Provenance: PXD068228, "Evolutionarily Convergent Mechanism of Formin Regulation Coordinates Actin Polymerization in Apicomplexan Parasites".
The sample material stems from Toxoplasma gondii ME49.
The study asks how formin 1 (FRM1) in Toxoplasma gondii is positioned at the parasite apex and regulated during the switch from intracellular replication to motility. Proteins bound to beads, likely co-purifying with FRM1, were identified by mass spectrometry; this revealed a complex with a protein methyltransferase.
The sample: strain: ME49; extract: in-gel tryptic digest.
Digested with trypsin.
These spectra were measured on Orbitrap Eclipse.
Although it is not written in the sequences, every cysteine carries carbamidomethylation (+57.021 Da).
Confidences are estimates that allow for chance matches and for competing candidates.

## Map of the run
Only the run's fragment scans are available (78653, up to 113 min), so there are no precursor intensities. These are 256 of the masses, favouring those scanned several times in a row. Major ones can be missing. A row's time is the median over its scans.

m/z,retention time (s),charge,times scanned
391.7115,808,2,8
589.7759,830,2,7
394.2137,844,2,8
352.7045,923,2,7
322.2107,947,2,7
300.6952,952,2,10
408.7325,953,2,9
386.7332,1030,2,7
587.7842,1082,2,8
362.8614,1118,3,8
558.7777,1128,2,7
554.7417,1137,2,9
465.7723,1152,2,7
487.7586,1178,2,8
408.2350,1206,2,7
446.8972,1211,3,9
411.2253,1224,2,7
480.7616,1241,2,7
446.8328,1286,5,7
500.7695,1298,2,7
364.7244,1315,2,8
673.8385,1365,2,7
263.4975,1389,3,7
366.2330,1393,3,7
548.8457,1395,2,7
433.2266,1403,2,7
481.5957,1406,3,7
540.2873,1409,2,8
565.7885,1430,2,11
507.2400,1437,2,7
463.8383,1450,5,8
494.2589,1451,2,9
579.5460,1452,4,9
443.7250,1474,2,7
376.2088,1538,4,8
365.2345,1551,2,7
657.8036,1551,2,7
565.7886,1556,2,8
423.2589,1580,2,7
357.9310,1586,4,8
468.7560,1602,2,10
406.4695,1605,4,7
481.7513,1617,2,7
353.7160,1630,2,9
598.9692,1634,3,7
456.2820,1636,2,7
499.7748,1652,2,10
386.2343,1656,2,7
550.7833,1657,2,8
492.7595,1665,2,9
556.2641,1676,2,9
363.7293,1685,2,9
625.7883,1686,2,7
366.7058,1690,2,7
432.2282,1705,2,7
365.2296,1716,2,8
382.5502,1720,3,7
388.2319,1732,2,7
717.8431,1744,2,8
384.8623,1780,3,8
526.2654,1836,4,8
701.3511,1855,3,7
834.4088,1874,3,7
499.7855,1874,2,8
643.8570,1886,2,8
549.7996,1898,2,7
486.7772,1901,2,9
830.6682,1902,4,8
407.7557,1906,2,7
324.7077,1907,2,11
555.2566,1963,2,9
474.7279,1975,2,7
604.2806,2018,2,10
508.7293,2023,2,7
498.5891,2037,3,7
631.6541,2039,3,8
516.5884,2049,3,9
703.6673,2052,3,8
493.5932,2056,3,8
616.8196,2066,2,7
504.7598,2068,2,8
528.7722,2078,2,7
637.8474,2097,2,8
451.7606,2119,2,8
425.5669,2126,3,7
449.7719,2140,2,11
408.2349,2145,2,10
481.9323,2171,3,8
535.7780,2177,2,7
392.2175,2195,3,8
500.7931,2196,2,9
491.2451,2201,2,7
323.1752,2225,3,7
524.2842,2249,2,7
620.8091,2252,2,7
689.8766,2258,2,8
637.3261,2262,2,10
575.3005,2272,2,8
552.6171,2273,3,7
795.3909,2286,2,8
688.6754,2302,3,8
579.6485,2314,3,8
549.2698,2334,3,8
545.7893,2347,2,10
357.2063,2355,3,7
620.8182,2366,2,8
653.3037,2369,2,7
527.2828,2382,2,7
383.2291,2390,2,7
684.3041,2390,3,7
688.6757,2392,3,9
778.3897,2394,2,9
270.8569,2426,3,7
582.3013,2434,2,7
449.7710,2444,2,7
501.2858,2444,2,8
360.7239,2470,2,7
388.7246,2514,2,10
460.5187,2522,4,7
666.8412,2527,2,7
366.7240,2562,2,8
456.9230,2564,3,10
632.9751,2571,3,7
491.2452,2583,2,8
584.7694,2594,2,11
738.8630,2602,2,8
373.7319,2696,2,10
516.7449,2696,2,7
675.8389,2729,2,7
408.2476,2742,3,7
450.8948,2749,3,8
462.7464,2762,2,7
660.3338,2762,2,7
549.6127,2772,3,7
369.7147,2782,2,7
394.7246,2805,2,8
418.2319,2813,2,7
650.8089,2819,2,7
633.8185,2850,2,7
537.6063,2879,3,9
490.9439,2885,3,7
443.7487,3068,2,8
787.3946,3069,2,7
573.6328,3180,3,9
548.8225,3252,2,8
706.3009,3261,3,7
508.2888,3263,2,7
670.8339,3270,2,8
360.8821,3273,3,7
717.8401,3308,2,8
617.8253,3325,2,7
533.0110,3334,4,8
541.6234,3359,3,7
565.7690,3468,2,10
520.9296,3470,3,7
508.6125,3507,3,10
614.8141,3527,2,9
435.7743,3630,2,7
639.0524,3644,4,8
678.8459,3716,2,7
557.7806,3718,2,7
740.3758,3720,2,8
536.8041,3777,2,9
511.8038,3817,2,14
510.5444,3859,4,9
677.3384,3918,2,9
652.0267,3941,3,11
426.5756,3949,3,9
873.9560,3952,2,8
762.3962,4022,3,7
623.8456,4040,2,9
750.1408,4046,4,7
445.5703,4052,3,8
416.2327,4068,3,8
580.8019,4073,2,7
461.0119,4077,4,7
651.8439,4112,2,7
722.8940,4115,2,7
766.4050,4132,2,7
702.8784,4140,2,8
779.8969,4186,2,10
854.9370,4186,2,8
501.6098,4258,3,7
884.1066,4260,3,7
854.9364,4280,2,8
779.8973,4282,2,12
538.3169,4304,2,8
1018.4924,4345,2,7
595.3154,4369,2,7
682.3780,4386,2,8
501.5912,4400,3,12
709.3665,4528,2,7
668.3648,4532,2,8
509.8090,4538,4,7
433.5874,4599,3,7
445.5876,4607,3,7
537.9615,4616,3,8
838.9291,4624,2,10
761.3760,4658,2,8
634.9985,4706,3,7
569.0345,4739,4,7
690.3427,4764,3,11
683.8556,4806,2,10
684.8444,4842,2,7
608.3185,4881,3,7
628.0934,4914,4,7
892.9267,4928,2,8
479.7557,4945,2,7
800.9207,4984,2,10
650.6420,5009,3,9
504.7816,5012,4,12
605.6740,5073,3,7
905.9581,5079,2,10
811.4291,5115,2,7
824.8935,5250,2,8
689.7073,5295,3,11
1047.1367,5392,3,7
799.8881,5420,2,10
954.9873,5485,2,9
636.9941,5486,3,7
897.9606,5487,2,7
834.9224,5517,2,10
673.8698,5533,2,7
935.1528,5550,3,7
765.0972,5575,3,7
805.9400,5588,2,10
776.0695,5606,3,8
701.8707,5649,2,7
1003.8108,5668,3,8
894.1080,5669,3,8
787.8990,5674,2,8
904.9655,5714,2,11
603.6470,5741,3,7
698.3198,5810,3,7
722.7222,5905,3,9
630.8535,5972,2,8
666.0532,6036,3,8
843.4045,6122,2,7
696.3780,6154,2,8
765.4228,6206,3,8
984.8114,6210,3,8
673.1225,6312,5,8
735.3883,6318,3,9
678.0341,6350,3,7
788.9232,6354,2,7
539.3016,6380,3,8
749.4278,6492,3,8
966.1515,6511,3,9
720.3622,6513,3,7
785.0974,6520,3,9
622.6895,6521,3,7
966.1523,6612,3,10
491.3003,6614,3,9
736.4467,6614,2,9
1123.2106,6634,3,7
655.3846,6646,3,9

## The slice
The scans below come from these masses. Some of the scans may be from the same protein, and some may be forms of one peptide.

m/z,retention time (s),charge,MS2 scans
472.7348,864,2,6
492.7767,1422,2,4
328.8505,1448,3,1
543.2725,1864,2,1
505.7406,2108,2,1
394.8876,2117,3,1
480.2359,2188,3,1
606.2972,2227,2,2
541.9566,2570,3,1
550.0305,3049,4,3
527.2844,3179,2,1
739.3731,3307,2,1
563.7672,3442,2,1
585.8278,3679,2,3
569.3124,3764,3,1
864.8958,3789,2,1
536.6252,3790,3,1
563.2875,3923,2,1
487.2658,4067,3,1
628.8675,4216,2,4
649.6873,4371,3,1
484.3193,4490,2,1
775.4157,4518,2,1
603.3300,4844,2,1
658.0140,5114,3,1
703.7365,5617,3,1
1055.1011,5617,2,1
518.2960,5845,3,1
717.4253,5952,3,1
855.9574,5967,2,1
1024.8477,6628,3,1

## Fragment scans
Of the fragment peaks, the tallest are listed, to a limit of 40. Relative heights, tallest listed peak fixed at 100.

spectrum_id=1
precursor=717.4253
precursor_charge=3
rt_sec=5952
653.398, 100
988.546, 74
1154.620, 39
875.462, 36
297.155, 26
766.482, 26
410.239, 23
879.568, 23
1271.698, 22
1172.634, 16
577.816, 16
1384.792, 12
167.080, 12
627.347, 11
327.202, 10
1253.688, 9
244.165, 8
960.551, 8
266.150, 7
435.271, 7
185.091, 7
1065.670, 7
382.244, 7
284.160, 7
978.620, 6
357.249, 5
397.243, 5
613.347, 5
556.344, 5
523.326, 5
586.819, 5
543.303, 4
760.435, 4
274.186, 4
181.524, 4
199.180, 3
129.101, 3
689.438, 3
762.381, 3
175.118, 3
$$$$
Assigned peaks: 244.165 -> y2; 357.249 -> y3; 556.344 -> y5; 653.398 -> y6; 327.202 -> y6++; 766.482 -> y7; 879.568 -> y8; 1065.670 -> y10; 435.271 -> b4; 760.435 -> b7; 875.462 -> b8; 988.546 -> b9; 543.303 -> b10++; 1172.634 -> b11; 586.819 -> b11++; 1271.698 -> b12; 1384.792 -> b13; 129.101 -> y1-H2O; 1154.620 -> b11-H2O; 577.816 -> b11-H2O++; 1253.688 -> b12-H2O; 627.347 -> b12-H2O++; 199.180 -> a2; 960.551 -> a9; 167.080 -> internal PS-H2O; 185.091 -> internal PS; 266.150 -> internal PSV-H2O; 284.160 -> internal PSV; 297.155 -> internal PAQ; 397.243 -> internal LPSV; 410.239 -> internal IPAQ
Best hit: IIAHPDLDLPSVLIPAQLPK
How sure: 0.99
Protein: Uncharacterized protein (TGME49_266435, S8G7E2)

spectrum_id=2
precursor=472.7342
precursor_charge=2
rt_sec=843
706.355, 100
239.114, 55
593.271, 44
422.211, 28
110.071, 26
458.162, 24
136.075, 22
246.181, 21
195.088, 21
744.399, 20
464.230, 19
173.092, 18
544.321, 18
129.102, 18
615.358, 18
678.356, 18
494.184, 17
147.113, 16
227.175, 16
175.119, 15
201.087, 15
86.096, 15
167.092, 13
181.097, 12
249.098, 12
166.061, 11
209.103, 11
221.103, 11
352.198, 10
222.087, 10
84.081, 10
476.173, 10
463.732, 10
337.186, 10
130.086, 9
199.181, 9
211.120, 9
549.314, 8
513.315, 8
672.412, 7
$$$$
Assigned peaks: 175.119 -> y1; 464.230 -> y4; 593.271 -> y5; 706.355 -> y6; 422.211 -> y7++; 239.114 -> b2; 352.198 -> b3; 221.103 -> b2-H2O; 211.120 -> a2; 463.732 -> precursor-H2O++; 86.096 -> immonium L/I; 110.071 -> immonium H
Best hit: THLEMASR
How sure: 0.99
Protein: Uncharacterized protein (TGME49_266435, S8G7E2)

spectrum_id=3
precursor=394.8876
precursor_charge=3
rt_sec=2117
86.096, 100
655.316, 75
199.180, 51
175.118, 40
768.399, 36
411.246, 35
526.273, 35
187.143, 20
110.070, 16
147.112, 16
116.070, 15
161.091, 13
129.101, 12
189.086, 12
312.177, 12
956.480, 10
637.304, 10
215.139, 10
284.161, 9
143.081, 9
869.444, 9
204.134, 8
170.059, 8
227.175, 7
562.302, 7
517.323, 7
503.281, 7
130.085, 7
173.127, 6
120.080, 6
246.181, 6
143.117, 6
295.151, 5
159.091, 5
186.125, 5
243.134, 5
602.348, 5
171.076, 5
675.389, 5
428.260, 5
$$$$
Assigned peaks: 175.118 -> y1; 312.177 -> y2; 411.246 -> y3; 526.273 -> y4; 655.316 -> y5; 768.399 -> y6; 869.444 -> y7; 956.480 -> y8; 227.175 -> b2; 295.151 -> y2-NH3; 637.304 -> y5-H2O; 199.180 -> a2; 161.091 -> internal ST-CO; 171.076 -> internal ST-H2O; 187.143 -> internal TI-CO; 189.086 -> internal ST; 215.139 -> internal TI; 243.134 -> internal IE; 86.096 -> immonium L/I; 110.070 -> immonium H
Best hit: LISTIEDVHR
How sure: 0.99
Protein: Uncharacterized protein (TGME49_266435, S8G7E2)

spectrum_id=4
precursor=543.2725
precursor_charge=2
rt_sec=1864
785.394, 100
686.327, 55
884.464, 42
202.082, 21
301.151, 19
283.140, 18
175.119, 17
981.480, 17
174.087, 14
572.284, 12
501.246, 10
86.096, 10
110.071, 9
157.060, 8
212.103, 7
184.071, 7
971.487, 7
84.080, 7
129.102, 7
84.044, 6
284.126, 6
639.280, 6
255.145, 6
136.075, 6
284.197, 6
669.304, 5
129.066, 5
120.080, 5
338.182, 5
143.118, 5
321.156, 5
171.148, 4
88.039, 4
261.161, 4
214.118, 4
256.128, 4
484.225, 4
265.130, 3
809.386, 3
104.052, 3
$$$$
Assigned peaks: 175.119 -> y1; 338.182 -> y2; 501.246 -> y3; 572.284 -> y4; 686.327 -> y5; 785.394 -> y6; 884.464 -> y7; 971.487 -> y8; 202.082 -> b2; 301.151 -> b3; 321.156 -> y2-NH3; 669.304 -> y5-NH3; 184.071 -> b2-H2O; 283.140 -> b3-H2O; 284.126 -> b3-NH3; 174.087 -> a2; 214.118 -> internal VN; 136.075 -> immonium Y
Best hit: NSVVNAYYR
How sure: 0.99
Protein: Uncharacterized protein (TGME49_266435, S8G7E2)

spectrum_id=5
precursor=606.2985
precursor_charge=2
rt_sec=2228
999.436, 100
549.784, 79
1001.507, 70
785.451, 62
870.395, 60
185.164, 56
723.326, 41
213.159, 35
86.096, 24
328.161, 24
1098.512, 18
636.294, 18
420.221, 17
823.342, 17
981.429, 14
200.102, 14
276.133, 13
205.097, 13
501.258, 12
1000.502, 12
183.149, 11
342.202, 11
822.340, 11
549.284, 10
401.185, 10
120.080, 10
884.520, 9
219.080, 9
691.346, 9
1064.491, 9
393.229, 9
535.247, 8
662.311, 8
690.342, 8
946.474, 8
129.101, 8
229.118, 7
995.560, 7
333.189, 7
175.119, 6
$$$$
Assigned peaks: 175.119 -> y1; 420.221 -> y4; 535.247 -> y5; 636.294 -> y6; 723.326 -> y7; 870.395 -> y8; 999.436 -> y9; 1098.512 -> y10; 213.159 -> b2; 342.202 -> b3; 981.429 -> y9-H2O; 185.164 -> a2; 229.118 -> internal VE; 86.096 -> immonium L/I; 120.080 -> immonium F
Best hit: IVEFSTDTSGR
How sure: 0.99
Protein: Uncharacterized protein (TGME49_266435, S8G7E2)

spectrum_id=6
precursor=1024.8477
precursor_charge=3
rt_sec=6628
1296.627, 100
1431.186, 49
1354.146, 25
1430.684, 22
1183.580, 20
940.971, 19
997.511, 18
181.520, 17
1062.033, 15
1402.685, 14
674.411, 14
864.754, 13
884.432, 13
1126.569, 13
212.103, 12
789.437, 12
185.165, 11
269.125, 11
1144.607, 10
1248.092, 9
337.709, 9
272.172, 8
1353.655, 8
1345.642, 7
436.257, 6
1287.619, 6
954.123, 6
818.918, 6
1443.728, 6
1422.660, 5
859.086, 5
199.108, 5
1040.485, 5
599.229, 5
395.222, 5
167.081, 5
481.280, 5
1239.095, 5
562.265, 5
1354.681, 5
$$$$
Assigned peaks: 272.172 -> y2; 674.411 -> y5; 337.709 -> y5++; 789.437 -> y6; 395.222 -> y6++; 818.918 -> y13++; 884.432 -> y14++; 940.971 -> y15++; 997.511 -> y16++; 1062.033 -> y17++; 1126.569 -> y18++; 1183.580 -> y19++; 1248.092 -> y20++; 1296.627 -> y21++; 1353.655 -> y22++; 1430.684 -> y24++; 954.123 -> y24+++; 481.280 -> b5; 1239.095 -> y20-H2O++; 1287.619 -> y21-H2O++; 185.165 -> a2; 212.103 -> internal PN; 269.125 -> internal GPN; 599.229 -> internal PENEE; 1354.146 -> y22++ iso1; 1431.186 -> y24++ iso1
Best hit: VLGPNPENEEIIMQQSEFLDDVFRPR
How sure: 0.90
Protein: Uncharacterized protein (TGME49_266435, S8G7E2)

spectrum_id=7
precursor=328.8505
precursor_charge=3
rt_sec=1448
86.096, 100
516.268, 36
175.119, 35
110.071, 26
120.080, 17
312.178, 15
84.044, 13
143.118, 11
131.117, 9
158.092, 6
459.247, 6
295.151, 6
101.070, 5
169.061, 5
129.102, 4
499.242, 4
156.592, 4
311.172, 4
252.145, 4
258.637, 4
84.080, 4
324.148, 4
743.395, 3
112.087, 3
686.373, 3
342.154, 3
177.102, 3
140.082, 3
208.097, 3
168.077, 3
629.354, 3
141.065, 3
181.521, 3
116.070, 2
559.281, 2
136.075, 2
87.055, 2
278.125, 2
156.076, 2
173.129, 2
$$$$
Assigned peaks: 175.119 -> y1; 312.178 -> y2; 156.592 -> y2++; 459.247 -> y3; 516.268 -> y4; 258.637 -> y4++; 629.354 -> y5; 686.373 -> y6; 743.395 -> y7; 158.092 -> y1-NH3; 295.151 -> y2-NH3; 499.242 -> y4-NH3; 342.154 -> internal GFH; 84.044 -> immonium Q-NH3; 86.096 -> immonium L/I; 101.070 -> immonium Q; 110.071 -> immonium H; 112.087 -> immonium R-NH3; 120.080 -> immonium F
Best hit: LQGGLGFHR
How sure: 0.99
Protein: Uncharacterized protein (TGME49_266435, S8G7E2)

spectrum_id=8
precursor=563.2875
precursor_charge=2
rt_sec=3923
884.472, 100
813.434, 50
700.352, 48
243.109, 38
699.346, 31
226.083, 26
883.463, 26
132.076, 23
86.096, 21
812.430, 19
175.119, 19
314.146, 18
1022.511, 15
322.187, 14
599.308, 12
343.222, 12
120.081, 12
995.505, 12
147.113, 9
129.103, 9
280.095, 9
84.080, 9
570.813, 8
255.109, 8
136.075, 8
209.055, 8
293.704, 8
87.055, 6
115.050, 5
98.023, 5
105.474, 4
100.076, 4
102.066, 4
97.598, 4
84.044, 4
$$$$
Assigned peaks: 175.119 -> y1; 322.187 -> y2; 699.346 -> y5; 812.430 -> y6; 883.463 -> y7; 243.109 -> b2; 314.146 -> b3; 226.083 -> b2-NH3; 87.055 -> a1; 84.044 -> immonium E-H2O; 86.096 -> immonium L/I; 120.081 -> immonium F
Best hit: NQALTFEFR
How sure: 0.99
Protein: Uncharacterized protein (TGME49_266435, S8G7E2)

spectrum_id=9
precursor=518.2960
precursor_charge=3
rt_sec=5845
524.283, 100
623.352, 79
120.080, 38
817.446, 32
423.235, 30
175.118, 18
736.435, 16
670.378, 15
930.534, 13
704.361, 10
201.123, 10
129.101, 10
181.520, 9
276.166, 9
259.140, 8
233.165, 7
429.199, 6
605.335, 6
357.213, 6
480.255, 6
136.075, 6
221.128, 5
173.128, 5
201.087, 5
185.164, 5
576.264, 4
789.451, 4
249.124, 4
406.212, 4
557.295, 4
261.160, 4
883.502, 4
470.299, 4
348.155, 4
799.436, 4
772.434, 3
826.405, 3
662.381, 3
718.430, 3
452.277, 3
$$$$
Assigned peaks: 175.118 -> y1; 276.166 -> y2; 423.235 -> y3; 524.283 -> y4; 623.352 -> y5; 736.435 -> y6; 883.502 -> y7; 357.213 -> b3; 470.299 -> b4; 670.378 -> b6; 817.446 -> b7; 930.534 -> b8; 259.140 -> y2-NH3; 406.212 -> y3-NH3; 605.335 -> y5-H2O; 718.430 -> y6-H2O; 799.436 -> b7-H2O; 789.451 -> a7; 173.128 -> internal VT-CO; 201.087 -> internal AE; 201.123 -> internal VT; 221.128 -> internal TF-CO; 233.165 -> internal FL-CO; 249.124 -> internal TF; 261.160 -> internal FL; 348.155 -> internal AEF; 429.199 -> internal DIAE; 120.080 -> immonium F
Best hit: IKDIAEFLVTFTR
How sure: 0.99
Protein: Uncharacterized protein (TGME49_266435, S8G7E2)

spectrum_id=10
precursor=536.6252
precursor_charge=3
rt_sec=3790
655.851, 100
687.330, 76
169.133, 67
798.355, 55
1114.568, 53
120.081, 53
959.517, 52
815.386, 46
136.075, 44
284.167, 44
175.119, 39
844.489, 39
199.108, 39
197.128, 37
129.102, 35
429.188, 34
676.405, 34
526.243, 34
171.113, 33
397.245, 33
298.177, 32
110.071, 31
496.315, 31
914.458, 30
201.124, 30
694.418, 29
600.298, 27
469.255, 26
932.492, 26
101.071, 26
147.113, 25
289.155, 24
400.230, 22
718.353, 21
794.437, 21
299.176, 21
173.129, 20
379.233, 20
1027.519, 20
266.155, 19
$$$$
Assigned peaks: 147.113 -> y1; 284.167 -> y2; 469.255 -> y4; 600.298 -> y5; 687.330 -> y6; 815.386 -> y7; 914.458 -> y8; 1027.519 -> y9; 1114.568 -> y10; 655.851 -> y12++; 199.108 -> b2; 298.177 -> b3; 694.418 -> b7; 129.102 -> y1-H2O; 798.355 -> y7-NH3; 676.405 -> b7-H2O; 171.113 -> a2; 169.133 -> internal PV-CO; 173.129 -> internal SL-CO; 197.128 -> internal PV; 201.124 -> internal SL; 397.245 -> internal PVSL; 496.315 -> internal PVSLV; 101.071 -> immonium Q; 110.071 -> immonium H
Best hit: TPVPVSLVQSMGQHK
How sure: 0.99
Protein: Uncharacterized protein (TGME49_266435, S8G7E2)

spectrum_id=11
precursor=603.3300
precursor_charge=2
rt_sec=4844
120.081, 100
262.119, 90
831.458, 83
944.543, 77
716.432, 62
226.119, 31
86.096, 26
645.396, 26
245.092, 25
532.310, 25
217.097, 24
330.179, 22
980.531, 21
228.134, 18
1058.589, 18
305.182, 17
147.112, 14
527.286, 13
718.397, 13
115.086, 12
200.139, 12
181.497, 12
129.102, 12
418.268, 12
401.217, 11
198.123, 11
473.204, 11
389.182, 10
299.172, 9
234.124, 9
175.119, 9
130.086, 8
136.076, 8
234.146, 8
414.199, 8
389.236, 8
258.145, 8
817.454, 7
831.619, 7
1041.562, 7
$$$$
Assigned peaks: 147.112 -> y1; 234.146 -> y2; 305.182 -> y3; 418.268 -> y4; 532.310 -> y5; 645.396 -> y6; 716.432 -> y7; 831.458 -> y8; 944.543 -> y9; 1058.589 -> y10; 262.119 -> b2; 129.102 -> y1-H2O; 130.086 -> y1-NH3; 258.145 -> y5-NH3++; 1041.562 -> y10-NH3; 245.092 -> b2-NH3; 473.204 -> b4-NH3; 234.124 -> a2; 200.139 -> internal NL-CO; 228.134 -> internal NL; 299.172 -> internal ALN; 414.199 -> internal NLDA; 86.096 -> immonium L/I; 120.081 -> immonium F
Best hit: FNLDALNLASK
How sure: 0.99
Protein: Uncharacterized protein (TGME49_266435, S8G7E2)

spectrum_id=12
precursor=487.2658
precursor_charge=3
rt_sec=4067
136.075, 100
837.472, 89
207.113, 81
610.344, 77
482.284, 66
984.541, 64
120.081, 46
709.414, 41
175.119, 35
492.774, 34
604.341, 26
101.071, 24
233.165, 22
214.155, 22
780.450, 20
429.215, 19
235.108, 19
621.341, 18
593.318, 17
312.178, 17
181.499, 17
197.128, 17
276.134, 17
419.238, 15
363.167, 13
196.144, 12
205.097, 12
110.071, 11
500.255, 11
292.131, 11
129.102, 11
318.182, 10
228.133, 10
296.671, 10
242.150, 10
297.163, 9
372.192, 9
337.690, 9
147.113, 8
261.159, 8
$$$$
Assigned peaks: 175.119 -> y1; 312.178 -> y2; 482.284 -> y4; 610.344 -> y5; 709.414 -> y6; 780.450 -> y7; 837.472 -> y8; 419.238 -> y8++; 984.541 -> y9; 492.774 -> y9++; 235.108 -> b2; 363.167 -> b3; 593.318 -> y5-NH3; 297.163 -> y5-NH3++; 207.113 -> a2; 205.097 -> internal FG; 214.155 -> internal QL-CO; 228.133 -> internal VQ; 233.165 -> internal LF-CO; 242.150 -> internal QL; 261.159 -> internal LF; 276.134 -> internal FGA; 292.131 -> internal YQ; 318.182 -> internal LFG; 101.071 -> immonium Q; 110.071 -> immonium H; 120.081 -> immonium F; 136.075 -> immonium Y
Best hit: AYQLFGAVQGLHR
How sure: 0.99
Protein: Uncharacterized protein (TGME49_266435, S8G7E2)

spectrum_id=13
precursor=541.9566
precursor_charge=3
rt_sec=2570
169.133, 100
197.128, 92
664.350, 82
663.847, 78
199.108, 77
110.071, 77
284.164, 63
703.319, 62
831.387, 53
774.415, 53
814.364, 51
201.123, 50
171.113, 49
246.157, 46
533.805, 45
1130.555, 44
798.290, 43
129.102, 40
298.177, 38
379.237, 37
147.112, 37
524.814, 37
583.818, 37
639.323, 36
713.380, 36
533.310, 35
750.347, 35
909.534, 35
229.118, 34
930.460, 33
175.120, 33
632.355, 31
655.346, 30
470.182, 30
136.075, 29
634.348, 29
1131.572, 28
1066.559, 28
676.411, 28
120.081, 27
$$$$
Compared with scan 10, this peptide measures about 15.99 Da heavier. The peaks in common include that scan's b2, b3 and y1. Moved by the same mass, divided by the ion's charge: that scan's y6 to 703.319, y7 to 831.387, y8 to 930.460, y10 to 1130.555, y12++ to 663.847.
Assigned peaks: 147.112 -> y1; 703.319 -> y6; 831.387 -> y7; 930.460 -> y8; 1130.555 -> y10; 663.847 -> y12++; 713.380 -> y13++; 199.108 -> b2; 298.177 -> b3; 129.102 -> y1-H2O; 639.323 -> y6-CH4SO; 814.364 -> y7-NH3; 1066.559 -> y10-CH4SO; 676.411 -> b7-H2O; 171.113 -> a2; 470.182 -> internal M(+15.99)GQH; 110.071 -> immonium H; 664.350 -> y12++ iso1
Best hit: TPVPVSLVQSM(+15.99)GQHK
How sure: 0.99
Protein: Uncharacterized protein (TGME49_266435, S8G7E2)

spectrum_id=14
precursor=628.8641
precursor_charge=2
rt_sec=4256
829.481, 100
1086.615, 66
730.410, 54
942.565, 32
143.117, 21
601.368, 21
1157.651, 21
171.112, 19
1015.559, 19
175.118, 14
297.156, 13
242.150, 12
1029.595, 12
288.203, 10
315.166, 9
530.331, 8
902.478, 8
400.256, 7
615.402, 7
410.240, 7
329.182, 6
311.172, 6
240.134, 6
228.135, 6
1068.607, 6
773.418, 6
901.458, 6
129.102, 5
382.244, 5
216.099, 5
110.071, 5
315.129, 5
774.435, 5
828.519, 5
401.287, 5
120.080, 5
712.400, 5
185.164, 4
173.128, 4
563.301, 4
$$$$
Assigned peaks: 175.118 -> y1; 288.203 -> y2; 401.287 -> y3; 530.331 -> y4; 601.368 -> y5; 730.410 -> y6; 829.481 -> y7; 942.565 -> y8; 1029.595 -> y9; 1086.615 -> y10; 1157.651 -> y11; 171.112 -> b2; 228.135 -> b3; 315.166 -> b4; 712.400 -> y6-H2O; 1068.607 -> y10-H2O; 297.156 -> b4-H2O; 410.240 -> b5-H2O; 143.117 -> a2; 216.099 -> internal AGS; 329.182 -> internal AGSI
Best hit: VAGSIVEAEILR
How sure: 0.99
Protein: Uncharacterized protein (TGME49_266435, S8G7E2)

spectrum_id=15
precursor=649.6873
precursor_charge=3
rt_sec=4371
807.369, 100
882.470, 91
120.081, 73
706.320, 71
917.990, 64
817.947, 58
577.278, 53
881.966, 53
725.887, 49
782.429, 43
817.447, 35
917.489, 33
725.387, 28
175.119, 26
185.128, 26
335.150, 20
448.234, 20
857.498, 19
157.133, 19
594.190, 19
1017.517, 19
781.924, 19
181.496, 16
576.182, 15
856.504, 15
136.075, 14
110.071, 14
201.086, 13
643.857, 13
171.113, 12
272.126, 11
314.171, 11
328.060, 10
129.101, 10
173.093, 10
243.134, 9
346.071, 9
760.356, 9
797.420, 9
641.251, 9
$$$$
Assigned peaks: 175.119 -> y1; 1017.517 -> y9; 643.857 -> y11++; 725.387 -> y12++; 781.924 -> y13++; 817.447 -> y14++; 881.966 -> y15++; 917.489 -> y16++; 185.128 -> b2; 314.171 -> b3; 157.133 -> a2; 272.126 -> internal AEA; 136.075 -> immonium Y; 725.887 -> y12++ iso1; 817.947 -> y14++ iso1; 882.470 -> y15++ iso1; 917.990 -> y16++ iso1
Best hit: IAEALYIRPNSTWASVR
How sure: 0.99
Protein: Uncharacterized protein (TGME49_266435, S8G7E2)

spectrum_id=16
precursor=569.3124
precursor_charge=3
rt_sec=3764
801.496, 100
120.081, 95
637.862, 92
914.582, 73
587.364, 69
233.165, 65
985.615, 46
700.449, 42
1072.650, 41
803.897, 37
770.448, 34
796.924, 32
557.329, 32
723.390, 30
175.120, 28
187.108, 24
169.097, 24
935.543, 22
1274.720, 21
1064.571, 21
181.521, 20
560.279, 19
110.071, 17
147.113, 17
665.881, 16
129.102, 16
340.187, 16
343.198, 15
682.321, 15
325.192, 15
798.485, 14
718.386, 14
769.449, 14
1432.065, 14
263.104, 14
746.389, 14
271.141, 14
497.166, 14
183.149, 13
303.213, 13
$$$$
Assigned peaks: 175.120 -> y1; 303.213 -> y2; 587.364 -> y5; 700.449 -> y6; 801.496 -> y7; 914.582 -> y8; 985.615 -> y9; 1072.650 -> y10; 665.881 -> y13++; 723.390 -> y14++; 796.924 -> y15++; 233.165 -> a2; 263.104 -> internal FD; 120.081 -> immonium F
Best hit: IFDSGNSALTIGNIKR
How sure: 0.99
Protein: Uncharacterized protein (TGME49_266435, S8G7E2)

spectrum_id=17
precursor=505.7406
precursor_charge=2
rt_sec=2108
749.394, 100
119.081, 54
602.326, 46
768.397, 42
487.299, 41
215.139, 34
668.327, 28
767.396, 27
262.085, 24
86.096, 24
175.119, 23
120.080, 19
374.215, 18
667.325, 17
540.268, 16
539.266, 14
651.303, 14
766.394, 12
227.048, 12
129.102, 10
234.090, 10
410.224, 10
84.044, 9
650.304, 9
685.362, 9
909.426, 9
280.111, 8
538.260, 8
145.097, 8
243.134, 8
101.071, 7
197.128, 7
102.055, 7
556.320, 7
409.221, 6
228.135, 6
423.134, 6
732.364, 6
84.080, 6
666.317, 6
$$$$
Assigned peaks: 175.119 -> y1; 374.215 -> y3; 487.299 -> y4; 602.326 -> y5; 749.394 -> y6; 909.426 -> y7; 262.085 -> b2; 732.364 -> y6-NH3; 234.090 -> a2; 423.134 -> internal CFD; 84.044 -> immonium Q-NH3; 86.096 -> immonium L/I; 101.071 -> immonium Q; 120.080 -> immonium F
Best hit: TCFDIAQR
How sure: 0.99
Protein: Uncharacterized protein (TGME49_266435, S8G7E2)

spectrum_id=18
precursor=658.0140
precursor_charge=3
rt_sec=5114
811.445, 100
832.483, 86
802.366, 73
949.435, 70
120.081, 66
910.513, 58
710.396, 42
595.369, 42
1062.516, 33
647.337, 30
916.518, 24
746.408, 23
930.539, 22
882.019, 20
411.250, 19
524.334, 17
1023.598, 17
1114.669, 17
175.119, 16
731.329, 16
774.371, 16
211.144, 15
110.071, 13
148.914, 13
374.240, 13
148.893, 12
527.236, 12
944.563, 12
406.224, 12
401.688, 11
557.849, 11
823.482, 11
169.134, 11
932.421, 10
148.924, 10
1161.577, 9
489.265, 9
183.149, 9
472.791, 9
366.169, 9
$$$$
Assigned peaks: 175.119 -> y1; 411.250 -> y3; 524.334 -> y4; 595.369 -> y5; 710.396 -> y6; 811.445 -> y7; 406.224 -> y7++; 910.513 -> y8; 1023.598 -> y9; 527.236 -> b4; 731.329 -> b6; 366.169 -> b6++; 802.366 -> b7; 401.688 -> b7++; 949.435 -> b8; 1062.516 -> b9; 1161.577 -> b10; 774.371 -> a7; 110.071 -> immonium H; 120.081 -> immonium F
Best hit: HFNQFGAFLVTDALVHR
How sure: 0.99
Protein: Uncharacterized protein (TGME49_266435, S8G7E2)

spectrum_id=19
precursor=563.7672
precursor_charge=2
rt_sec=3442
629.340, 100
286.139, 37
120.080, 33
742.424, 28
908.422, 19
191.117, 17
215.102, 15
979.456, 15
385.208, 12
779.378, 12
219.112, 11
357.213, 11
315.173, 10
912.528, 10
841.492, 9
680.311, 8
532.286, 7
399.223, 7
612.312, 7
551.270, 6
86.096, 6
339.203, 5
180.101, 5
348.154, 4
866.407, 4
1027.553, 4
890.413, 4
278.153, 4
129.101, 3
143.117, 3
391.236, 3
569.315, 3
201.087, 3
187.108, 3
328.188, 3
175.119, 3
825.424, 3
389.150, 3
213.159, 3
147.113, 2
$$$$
Assigned peaks: 147.113 -> y1; 278.153 -> y2; 391.236 -> y3; 551.270 -> y4; 680.311 -> y5; 779.378 -> y6; 908.422 -> y7; 979.456 -> y8; 219.112 -> b2; 348.154 -> b3; 129.101 -> y1-H2O; 890.413 -> y7-H2O; 191.117 -> a2; 389.150 -> internal VEC; 86.096 -> immonium L/I; 120.080 -> immonium F
Best hit: FAEVECIMK
How sure: 0.99
Protein: Uncharacterized protein (TGME49_266435, S8G7E2)

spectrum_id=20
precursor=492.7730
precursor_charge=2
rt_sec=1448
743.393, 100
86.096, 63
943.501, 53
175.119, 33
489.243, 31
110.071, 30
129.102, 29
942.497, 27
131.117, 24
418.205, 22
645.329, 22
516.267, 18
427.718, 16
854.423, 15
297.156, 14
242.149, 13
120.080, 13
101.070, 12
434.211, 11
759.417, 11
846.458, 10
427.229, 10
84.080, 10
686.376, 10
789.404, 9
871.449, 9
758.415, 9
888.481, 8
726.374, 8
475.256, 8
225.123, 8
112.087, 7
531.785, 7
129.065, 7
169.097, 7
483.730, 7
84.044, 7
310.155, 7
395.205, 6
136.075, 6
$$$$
Same neutral mass as scan 7, in a different charge state and at about the same time. The peaks in common include scan 7's y1, y4, y6 and y7.
Assigned peaks: 175.119 -> y1; 516.267 -> y4; 686.376 -> y6; 743.393 -> y7; 871.449 -> y8; 242.149 -> b2; 854.423 -> y8-NH3; 427.718 -> y8-NH3++; 225.123 -> b2-NH3; 84.044 -> immonium Q-NH3; 86.096 -> immonium L/I; 101.070 -> immonium Q; 110.071 -> immonium H; 112.087 -> immonium R-NH3; 120.080 -> immonium F
Best hit: LQGGLGFHR
How sure: 0.99
Protein: Uncharacterized protein (TGME49_266435, S8G7E2)
Likely also present: VPAQHPSLGVAGGER [z=3] - 418.205 -> y4; 489.243 -> y5; 645.329 -> y7; 758.415 -> y8; 942.497 -> y10

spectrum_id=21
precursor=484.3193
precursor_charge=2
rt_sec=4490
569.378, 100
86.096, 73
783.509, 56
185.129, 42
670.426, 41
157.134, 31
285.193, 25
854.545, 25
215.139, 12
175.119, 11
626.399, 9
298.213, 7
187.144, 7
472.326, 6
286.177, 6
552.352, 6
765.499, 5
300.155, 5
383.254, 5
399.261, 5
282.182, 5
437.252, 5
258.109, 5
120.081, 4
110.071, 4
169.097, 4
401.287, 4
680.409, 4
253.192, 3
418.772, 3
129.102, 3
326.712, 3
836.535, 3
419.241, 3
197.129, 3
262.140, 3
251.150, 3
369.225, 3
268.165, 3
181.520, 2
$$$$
Assigned peaks: 175.119 -> y1; 401.287 -> y3; 472.326 -> y4; 569.378 -> y5; 285.193 -> y5++; 670.426 -> y6; 783.509 -> y7; 854.545 -> y8; 185.129 -> b2; 298.213 -> b3; 399.261 -> b4; 552.352 -> y5-NH3; 326.712 -> y6-H2O++; 765.499 -> y7-H2O; 383.254 -> y7-H2O++; 836.535 -> y8-H2O; 418.772 -> y8-H2O++; 157.134 -> a2; 169.097 -> internal PA; 187.144 -> internal LT-CO; 197.129 -> internal LT-H2O; 215.139 -> internal LT; 268.165 -> internal ALT-H2O; 282.182 -> internal PAL; 286.177 -> internal ALT; 86.096 -> immonium L/I
Best hit: LALTPALLR
How sure: 0.99
Protein: Uncharacterized protein (TGME49_266435, S8G7E2)

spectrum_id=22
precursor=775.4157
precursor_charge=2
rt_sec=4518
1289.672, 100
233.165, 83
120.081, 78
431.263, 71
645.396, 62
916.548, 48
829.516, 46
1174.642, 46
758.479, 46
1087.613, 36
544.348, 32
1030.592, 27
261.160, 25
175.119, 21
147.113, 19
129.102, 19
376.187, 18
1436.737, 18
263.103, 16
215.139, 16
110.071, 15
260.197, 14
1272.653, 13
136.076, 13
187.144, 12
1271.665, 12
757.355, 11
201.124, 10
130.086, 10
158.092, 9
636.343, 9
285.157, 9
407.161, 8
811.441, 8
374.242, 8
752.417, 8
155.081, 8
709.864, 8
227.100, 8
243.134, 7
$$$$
Against scan 16, the neutral mass is about 156.10 Da lighter. Shifted by that mass: scan 16's y2 to 147.113 (y1 here), y5 to 431.263 (y4 here), y6 to 544.348 (y5 here), y7 to 645.396 (y6 here), y8 to 758.479 (y7 here).
Assigned peaks: 147.113 -> y1; 260.197 -> y2; 374.242 -> y3; 431.263 -> y4; 544.348 -> y5; 645.396 -> y6; 758.479 -> y7; 829.516 -> y8; 916.548 -> y9; 1030.592 -> y10; 1087.613 -> y11; 1174.642 -> y12; 1289.672 -> y13; 1436.737 -> y14; 261.160 -> b2; 376.187 -> b3; 129.102 -> y1-H2O; 130.086 -> y1-NH3; 1271.665 -> y13-H2O; 1272.653 -> y13-NH3; 709.864 -> y14-H2O++; 233.165 -> a2; 187.144 -> internal LT-CO; 215.139 -> internal LT; 263.103 -> internal FD; 285.157 -> internal IGN; 120.081 -> immonium F
Best hit: IFDSGNSALTIGNIK
How sure: 0.99
Protein: Uncharacterized protein (TGME49_266435, S8G7E2)

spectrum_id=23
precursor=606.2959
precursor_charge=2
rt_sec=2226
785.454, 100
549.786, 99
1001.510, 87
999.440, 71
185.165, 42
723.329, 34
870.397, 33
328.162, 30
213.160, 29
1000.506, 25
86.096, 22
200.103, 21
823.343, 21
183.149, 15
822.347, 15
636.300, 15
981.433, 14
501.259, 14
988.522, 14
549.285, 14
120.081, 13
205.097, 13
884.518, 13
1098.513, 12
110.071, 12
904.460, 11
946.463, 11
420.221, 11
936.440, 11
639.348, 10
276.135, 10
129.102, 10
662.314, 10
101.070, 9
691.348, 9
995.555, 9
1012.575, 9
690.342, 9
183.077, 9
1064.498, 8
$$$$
The same precursor as scan 5 and at about the same time. Recurring here: that scan's b2, y4, y6, y7, y8, y9 and y10.
Assigned peaks: 420.221 -> y4; 636.300 -> y6; 723.329 -> y7; 870.397 -> y8; 999.440 -> y9; 1098.513 -> y10; 213.160 -> b2; 981.433 -> y9-H2O; 185.165 -> a2; 86.096 -> immonium L/I; 120.081 -> immonium F
Best hit: IVEFSTDTSGR
How sure: 0.90
Protein: Uncharacterized protein (TGME49_266435, S8G7E2)

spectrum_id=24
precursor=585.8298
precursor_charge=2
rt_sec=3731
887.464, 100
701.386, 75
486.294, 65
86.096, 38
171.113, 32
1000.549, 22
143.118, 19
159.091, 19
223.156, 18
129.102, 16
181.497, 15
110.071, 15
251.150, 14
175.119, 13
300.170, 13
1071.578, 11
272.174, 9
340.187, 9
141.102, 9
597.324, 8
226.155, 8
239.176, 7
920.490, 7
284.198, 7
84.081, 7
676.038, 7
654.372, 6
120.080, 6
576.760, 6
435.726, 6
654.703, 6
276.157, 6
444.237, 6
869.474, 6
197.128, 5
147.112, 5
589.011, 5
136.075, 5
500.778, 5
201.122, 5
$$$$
Assigned peaks: 147.112 -> y1; 276.157 -> y2; 486.294 -> y4; 701.386 -> y6; 887.464 -> y7; 444.237 -> y7++; 1000.549 -> y8; 500.778 -> y8++; 1071.578 -> y9; 171.113 -> b2; 284.198 -> b3; 129.102 -> y1-H2O; 597.324 -> y5-NH3; 435.726 -> y7-NH3++; 143.118 -> a2; 300.170 -> internal IW; 340.187 -> internal PLE; 84.081 -> immonium K-NH3; 86.096 -> immonium L/I; 159.091 -> immonium W
Best hit: VAIWSQPLEK
How sure: 0.99
Protein: Uncharacterized protein (TGME49_266435, S8G7E2)

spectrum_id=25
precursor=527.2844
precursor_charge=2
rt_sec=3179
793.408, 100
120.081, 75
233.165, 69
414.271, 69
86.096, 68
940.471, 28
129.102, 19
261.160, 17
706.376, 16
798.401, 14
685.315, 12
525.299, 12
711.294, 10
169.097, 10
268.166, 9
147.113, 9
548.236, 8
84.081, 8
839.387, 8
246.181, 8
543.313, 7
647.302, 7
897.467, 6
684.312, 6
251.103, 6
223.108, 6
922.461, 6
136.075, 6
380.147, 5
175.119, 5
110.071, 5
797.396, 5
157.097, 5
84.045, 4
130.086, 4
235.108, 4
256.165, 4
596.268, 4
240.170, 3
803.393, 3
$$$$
Assigned peaks: 147.113 -> y1; 246.181 -> y2; 414.271 -> y4; 543.313 -> y5; 706.376 -> y6; 793.408 -> y7; 940.471 -> y8; 261.160 -> b2; 129.102 -> y1-H2O; 130.086 -> y1-NH3; 525.299 -> y5-H2O; 922.461 -> y8-H2O; 233.165 -> a2; 169.097 -> internal PA; 223.108 -> internal SY-CO; 235.108 -> internal FS; 251.103 -> internal SY; 268.166 -> internal PAV; 380.147 -> internal SYE; 84.045 -> immonium E-H2O; 84.081 -> immonium K-NH3; 86.096 -> immonium L/I; 120.081 -> immonium F; 136.075 -> immonium Y
Best hit: LFSYEPAVK
How sure: 0.99
Protein: Uncharacterized protein (TGME49_266435, S8G7E2)

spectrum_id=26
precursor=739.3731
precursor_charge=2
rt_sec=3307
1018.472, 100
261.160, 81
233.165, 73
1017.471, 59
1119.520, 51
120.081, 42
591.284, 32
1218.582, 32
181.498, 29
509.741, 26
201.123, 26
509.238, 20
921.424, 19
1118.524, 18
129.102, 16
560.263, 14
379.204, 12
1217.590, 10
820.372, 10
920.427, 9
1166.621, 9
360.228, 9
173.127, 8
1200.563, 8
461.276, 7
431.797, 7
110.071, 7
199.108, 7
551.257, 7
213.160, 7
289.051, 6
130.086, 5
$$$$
Assigned peaks: 379.204 -> y3; 591.284 -> y5; 920.427 -> y8; 1017.471 -> y9; 509.238 -> y9++; 1118.524 -> y10; 1217.590 -> y11; 261.160 -> b2; 360.228 -> b3; 461.276 -> b4; 129.102 -> y1-H2O; 130.086 -> y1-NH3; 551.257 -> y10-NH3++; 1200.563 -> y11-NH3; 233.165 -> a2; 173.127 -> internal VT-CO; 199.108 -> internal TP; 201.123 -> internal VT; 213.160 -> internal LV; 120.081 -> immonium F
Best hit: FLVTPTNNPDMTK
How sure: 0.99
Protein: Uncharacterized protein (TGME49_266435, S8G7E2)

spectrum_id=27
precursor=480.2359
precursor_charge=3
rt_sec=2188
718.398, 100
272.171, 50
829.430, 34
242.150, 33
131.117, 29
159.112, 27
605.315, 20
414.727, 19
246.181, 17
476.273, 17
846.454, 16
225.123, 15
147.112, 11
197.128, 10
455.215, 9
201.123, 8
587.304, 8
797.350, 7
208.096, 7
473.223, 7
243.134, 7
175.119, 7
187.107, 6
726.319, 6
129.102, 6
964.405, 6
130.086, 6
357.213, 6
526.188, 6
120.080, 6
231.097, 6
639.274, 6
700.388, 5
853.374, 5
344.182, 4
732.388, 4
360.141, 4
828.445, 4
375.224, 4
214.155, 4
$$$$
Assigned peaks: 175.119 -> y1; 272.171 -> y2; 639.274 -> y5; 726.319 -> y6; 797.350 -> y7; 187.107 -> b2; 159.112 -> a2
Best hit: SVQDVLASDHDPR
How sure: 0.99
Protein: Uncharacterized protein (TGME49_266435, S8G7E2)
Likely also present: LQLETEVK [z=2] - 147.112 -> y1; 242.150 -> b2; 246.181 -> y2; 375.224 -> y3; 476.273 -> y4; 605.315 -> y5; 718.398 -> y6; 846.454 -> y7

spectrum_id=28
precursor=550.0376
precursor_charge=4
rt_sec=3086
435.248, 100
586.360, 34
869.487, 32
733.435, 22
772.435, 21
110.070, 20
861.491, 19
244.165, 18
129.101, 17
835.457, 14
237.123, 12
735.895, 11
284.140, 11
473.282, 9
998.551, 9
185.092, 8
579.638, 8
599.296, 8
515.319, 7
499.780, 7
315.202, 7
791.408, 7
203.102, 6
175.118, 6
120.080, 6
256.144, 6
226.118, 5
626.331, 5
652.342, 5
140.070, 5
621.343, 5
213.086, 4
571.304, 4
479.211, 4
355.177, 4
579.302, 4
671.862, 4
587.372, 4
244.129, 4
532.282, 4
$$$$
Assigned peaks: 175.118 -> y1; 473.282 -> y4; 586.360 -> y5; 733.435 -> y6; 861.491 -> y7; 998.551 -> y8; 499.780 -> y8++; 621.343 -> y11++; 671.862 -> y12++; 735.895 -> y14++; 579.302 -> y16+++; 244.129 -> b2; 599.296 -> b5; 791.408 -> y15-NH3++; 226.118 -> b2-H2O; 355.177 -> b6-H2O++; 110.070 -> immonium H; 120.080 -> immonium F; 579.638 -> y16+++ iso1
Best hit: DKFAHQGATTAAHQFIQGLR
How sure: 0.99
Protein: Uncharacterized protein (TGME49_266435, S8G7E2)
Likely also present: ETPWATVAPK [z=2] - 244.165 -> y2; 315.202 -> y3; 515.319 -> y5; 772.435 -> y7; 869.487 -> y8

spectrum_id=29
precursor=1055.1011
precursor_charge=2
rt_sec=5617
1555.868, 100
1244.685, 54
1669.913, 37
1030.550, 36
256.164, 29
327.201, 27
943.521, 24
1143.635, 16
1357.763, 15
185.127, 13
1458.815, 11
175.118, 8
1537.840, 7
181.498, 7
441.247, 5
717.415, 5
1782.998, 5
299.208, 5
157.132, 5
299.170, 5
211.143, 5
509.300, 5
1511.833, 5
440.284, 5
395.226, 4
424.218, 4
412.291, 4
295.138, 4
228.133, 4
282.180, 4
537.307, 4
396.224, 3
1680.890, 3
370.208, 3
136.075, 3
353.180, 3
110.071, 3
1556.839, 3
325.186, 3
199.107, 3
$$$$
Assigned peaks: 175.118 -> y1; 717.415 -> y7; 943.521 -> y9; 1030.550 -> y10; 1143.635 -> y11; 1244.685 -> y12; 1357.763 -> y13; 1458.815 -> y14; 1555.868 -> y15; 1669.913 -> y16; 1782.998 -> y17; 185.127 -> b2; 256.164 -> b3; 327.201 -> b4; 440.284 -> b5; 1537.840 -> y15-H2O; 537.307 -> b6-NH3; 157.132 -> a2; 299.208 -> a4; 412.291 -> a5; 199.107 -> internal PT; 228.133 -> internal IN; 299.170 -> internal AIN; 325.186 -> internal INP; 370.208 -> internal AAIN; 396.224 -> internal AINP
Best hit: ALAAINPTITISPEVTAGLTR
How sure: 0.99
Protein: Uncharacterized protein (TGME49_266435, S8G7E2)

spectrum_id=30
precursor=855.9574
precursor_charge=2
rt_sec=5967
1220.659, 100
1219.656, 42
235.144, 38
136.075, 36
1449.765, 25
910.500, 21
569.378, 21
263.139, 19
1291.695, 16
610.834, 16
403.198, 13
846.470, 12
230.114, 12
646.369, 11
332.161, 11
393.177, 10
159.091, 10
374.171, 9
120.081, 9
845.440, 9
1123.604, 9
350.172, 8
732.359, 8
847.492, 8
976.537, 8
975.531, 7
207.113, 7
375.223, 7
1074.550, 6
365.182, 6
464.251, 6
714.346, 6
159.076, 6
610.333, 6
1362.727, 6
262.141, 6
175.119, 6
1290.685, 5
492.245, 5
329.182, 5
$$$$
Assigned peaks: 262.141 -> y2; 375.223 -> y3; 646.369 -> y6; 975.531 -> y9; 1219.656 -> y11; 610.333 -> y11++; 1290.685 -> y12; 263.139 -> b2; 350.172 -> b3; 492.245 -> b5; 1449.765 -> b14; 332.161 -> b3-H2O; 403.198 -> b4-H2O; 235.144 -> a2; 464.251 -> a5; 159.076 -> internal SA; 230.114 -> internal SAA; 329.182 -> internal VSAA; 374.171 -> internal PFE; 120.081 -> immonium F; 136.075 -> immonium Y; 976.537 -> y9 iso1
Best hit: YVSAAPFESLSAIIDK
How sure: 0.90
Protein: Uncharacterized protein (TGME49_266435, S8G7E2)

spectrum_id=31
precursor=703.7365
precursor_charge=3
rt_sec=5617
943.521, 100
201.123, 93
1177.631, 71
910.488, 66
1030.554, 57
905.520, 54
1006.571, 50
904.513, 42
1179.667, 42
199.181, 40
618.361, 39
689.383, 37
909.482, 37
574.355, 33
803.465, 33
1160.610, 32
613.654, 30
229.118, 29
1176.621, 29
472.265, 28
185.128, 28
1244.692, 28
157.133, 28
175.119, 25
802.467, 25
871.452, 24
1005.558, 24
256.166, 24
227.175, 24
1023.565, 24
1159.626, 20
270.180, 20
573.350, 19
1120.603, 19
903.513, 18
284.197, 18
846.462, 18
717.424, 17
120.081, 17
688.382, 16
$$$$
Same neutral mass as scan 29, in a different charge state and at about the same time. Shared peaks include scan 29's b2, b3, y1, y7, y9, y10 and y12.
Assigned peaks: 175.119 -> y1; 618.361 -> y6; 717.424 -> y7; 846.462 -> y8; 943.521 -> y9; 472.265 -> y9++; 1030.554 -> y10; 1244.692 -> y12; 185.128 -> b2; 256.166 -> b3; 157.133 -> a2
Best hit: ALAAINPTITISPEVTAGLTR
How sure: 0.90
Protein: Uncharacterized protein (TGME49_266435, S8G7E2)

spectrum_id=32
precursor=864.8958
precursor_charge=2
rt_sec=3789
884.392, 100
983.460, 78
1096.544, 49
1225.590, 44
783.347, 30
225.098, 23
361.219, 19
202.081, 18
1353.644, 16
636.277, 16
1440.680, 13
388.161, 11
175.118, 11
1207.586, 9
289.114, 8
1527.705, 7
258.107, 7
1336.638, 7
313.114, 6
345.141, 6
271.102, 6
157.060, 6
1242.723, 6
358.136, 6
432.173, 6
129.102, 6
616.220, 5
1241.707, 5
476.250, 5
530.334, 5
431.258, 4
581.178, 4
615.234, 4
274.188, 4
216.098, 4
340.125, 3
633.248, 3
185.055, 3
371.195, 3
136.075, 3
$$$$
Assigned peaks: 175.118 -> y1; 274.188 -> y2; 361.219 -> y3; 476.250 -> y4; 636.277 -> y5; 783.347 -> y6; 884.392 -> y7; 983.460 -> y8; 1096.544 -> y9; 1225.590 -> y10; 1353.644 -> y11; 1440.680 -> y12; 1527.705 -> y13; 202.081 -> b2; 289.114 -> b3; 633.248 -> b6; 1207.586 -> y10-H2O; 185.055 -> b2-NH3; 271.102 -> b3-H2O; 358.136 -> b4-H2O; 615.234 -> b6-H2O; 616.220 -> b6-NH3; 216.098 -> internal SQ; 258.107 -> internal QE; 345.141 -> internal SQE; 371.195 -> internal QEL; 432.173 -> internal SSQE
Best hit: SNSSQELVTFCDSVR
How sure: 0.99
Protein: Uncharacterized protein (TGME49_266435, S8G7E2)

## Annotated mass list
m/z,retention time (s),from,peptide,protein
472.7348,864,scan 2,THLEMASR,Uncharacterized protein (S8G7E2)
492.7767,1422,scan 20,LQGGLGFHR,Uncharacterized protein (S8G7E2)
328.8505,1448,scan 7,LQGGLGFHR,Uncharacterized protein (S8G7E2)
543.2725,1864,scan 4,NSVVNAYYR,Uncharacterized protein (S8G7E2)
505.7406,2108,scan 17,TCFDIAQR,Uncharacterized protein (S8G7E2)
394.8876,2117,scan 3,LISTIEDVHR,Uncharacterized protein (S8G7E2)
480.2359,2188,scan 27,SVQDVLASDHDPR,Uncharacterized protein (S8G7E2)
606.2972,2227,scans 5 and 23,IVEFSTDTSGR,Uncharacterized protein (S8G7E2)
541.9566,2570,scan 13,TPVPVSLVQSM(+15.99)GQHK,Uncharacterized protein (S8G7E2)
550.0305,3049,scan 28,DKFAHQGATTAAHQFIQGLR,Uncharacterized protein (S8G7E2)
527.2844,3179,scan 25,LFSYEPAVK,Uncharacterized protein (S8G7E2)
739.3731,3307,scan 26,FLVTPTNNPDMTK,Uncharacterized protein (S8G7E2)
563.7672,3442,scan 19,FAEVECIMK,Uncharacterized protein (S8G7E2)
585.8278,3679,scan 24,VAIWSQPLEK,Uncharacterized protein (S8G7E2)
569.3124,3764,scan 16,IFDSGNSALTIGNIKR,Uncharacterized protein (S8G7E2)
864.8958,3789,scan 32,SNSSQELVTFCDSVR,Uncharacterized protein (S8G7E2)
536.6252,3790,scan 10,TPVPVSLVQSMGQHK,Uncharacterized protein (S8G7E2)
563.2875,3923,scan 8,NQALTFEFR,Uncharacterized protein (S8G7E2)
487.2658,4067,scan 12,AYQLFGAVQGLHR,Uncharacterized protein (S8G7E2)
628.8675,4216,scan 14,VAGSIVEAEILR,Uncharacterized protein (S8G7E2)
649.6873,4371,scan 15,IAEALYIRPNSTWASVR,Uncharacterized protein (S8G7E2)
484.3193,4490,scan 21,LALTPALLR,Uncharacterized protein (S8G7E2)
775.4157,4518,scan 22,IFDSGNSALTIGNIK,Uncharacterized protein (S8G7E2)
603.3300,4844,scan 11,FNLDALNLASK,Uncharacterized protein (S8G7E2)
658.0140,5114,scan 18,HFNQFGAFLVTDALVHR,Uncharacterized protein (S8G7E2)
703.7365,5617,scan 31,ALAAINPTITISPEVTAGLTR,Uncharacterized protein (S8G7E2)
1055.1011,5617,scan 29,ALAAINPTITISPEVTAGLTR,Uncharacterized protein (S8G7E2)
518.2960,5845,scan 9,IKDIAEFLVTFTR,Uncharacterized protein (S8G7E2)
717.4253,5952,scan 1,IIAHPDLDLPSVLIPAQLPK,Uncharacterized protein (S8G7E2)
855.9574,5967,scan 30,YVSAAPFESLSAIIDK,Uncharacterized protein (S8G7E2)
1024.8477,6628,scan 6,VLGPNPENEEIIMQQSEFLDDVFRPR,Uncharacterized protein (S8G7E2)

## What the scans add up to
- Scans 1, 2, 3, 4, 5, 6, 7, 8, 9, 10, 11, 12, 13, 14, 15, 16, 17, 18, 19, 20, 21, 22, 23, 24, 25, 26, 27, 28, 29, 30, 31 and 32: 28 peptides of Uncharacterized protein (TGME49_266435, S8G7E2). These scans cover residues 1679-1693, 1707-1728, 1748-1766, 1806-1813, 1849-1922, 1978-1987, 2096-2103, 2153-2172, 2304-2320, 2340-2352, 2361-2377, 2383-2398, 2421-2435, 2464-2472, 2592-2615, 2702-2722, 2814-2822, 3006-3014, 3025-3035, 3053-3065 and 3112-3120 of its 4519 residues.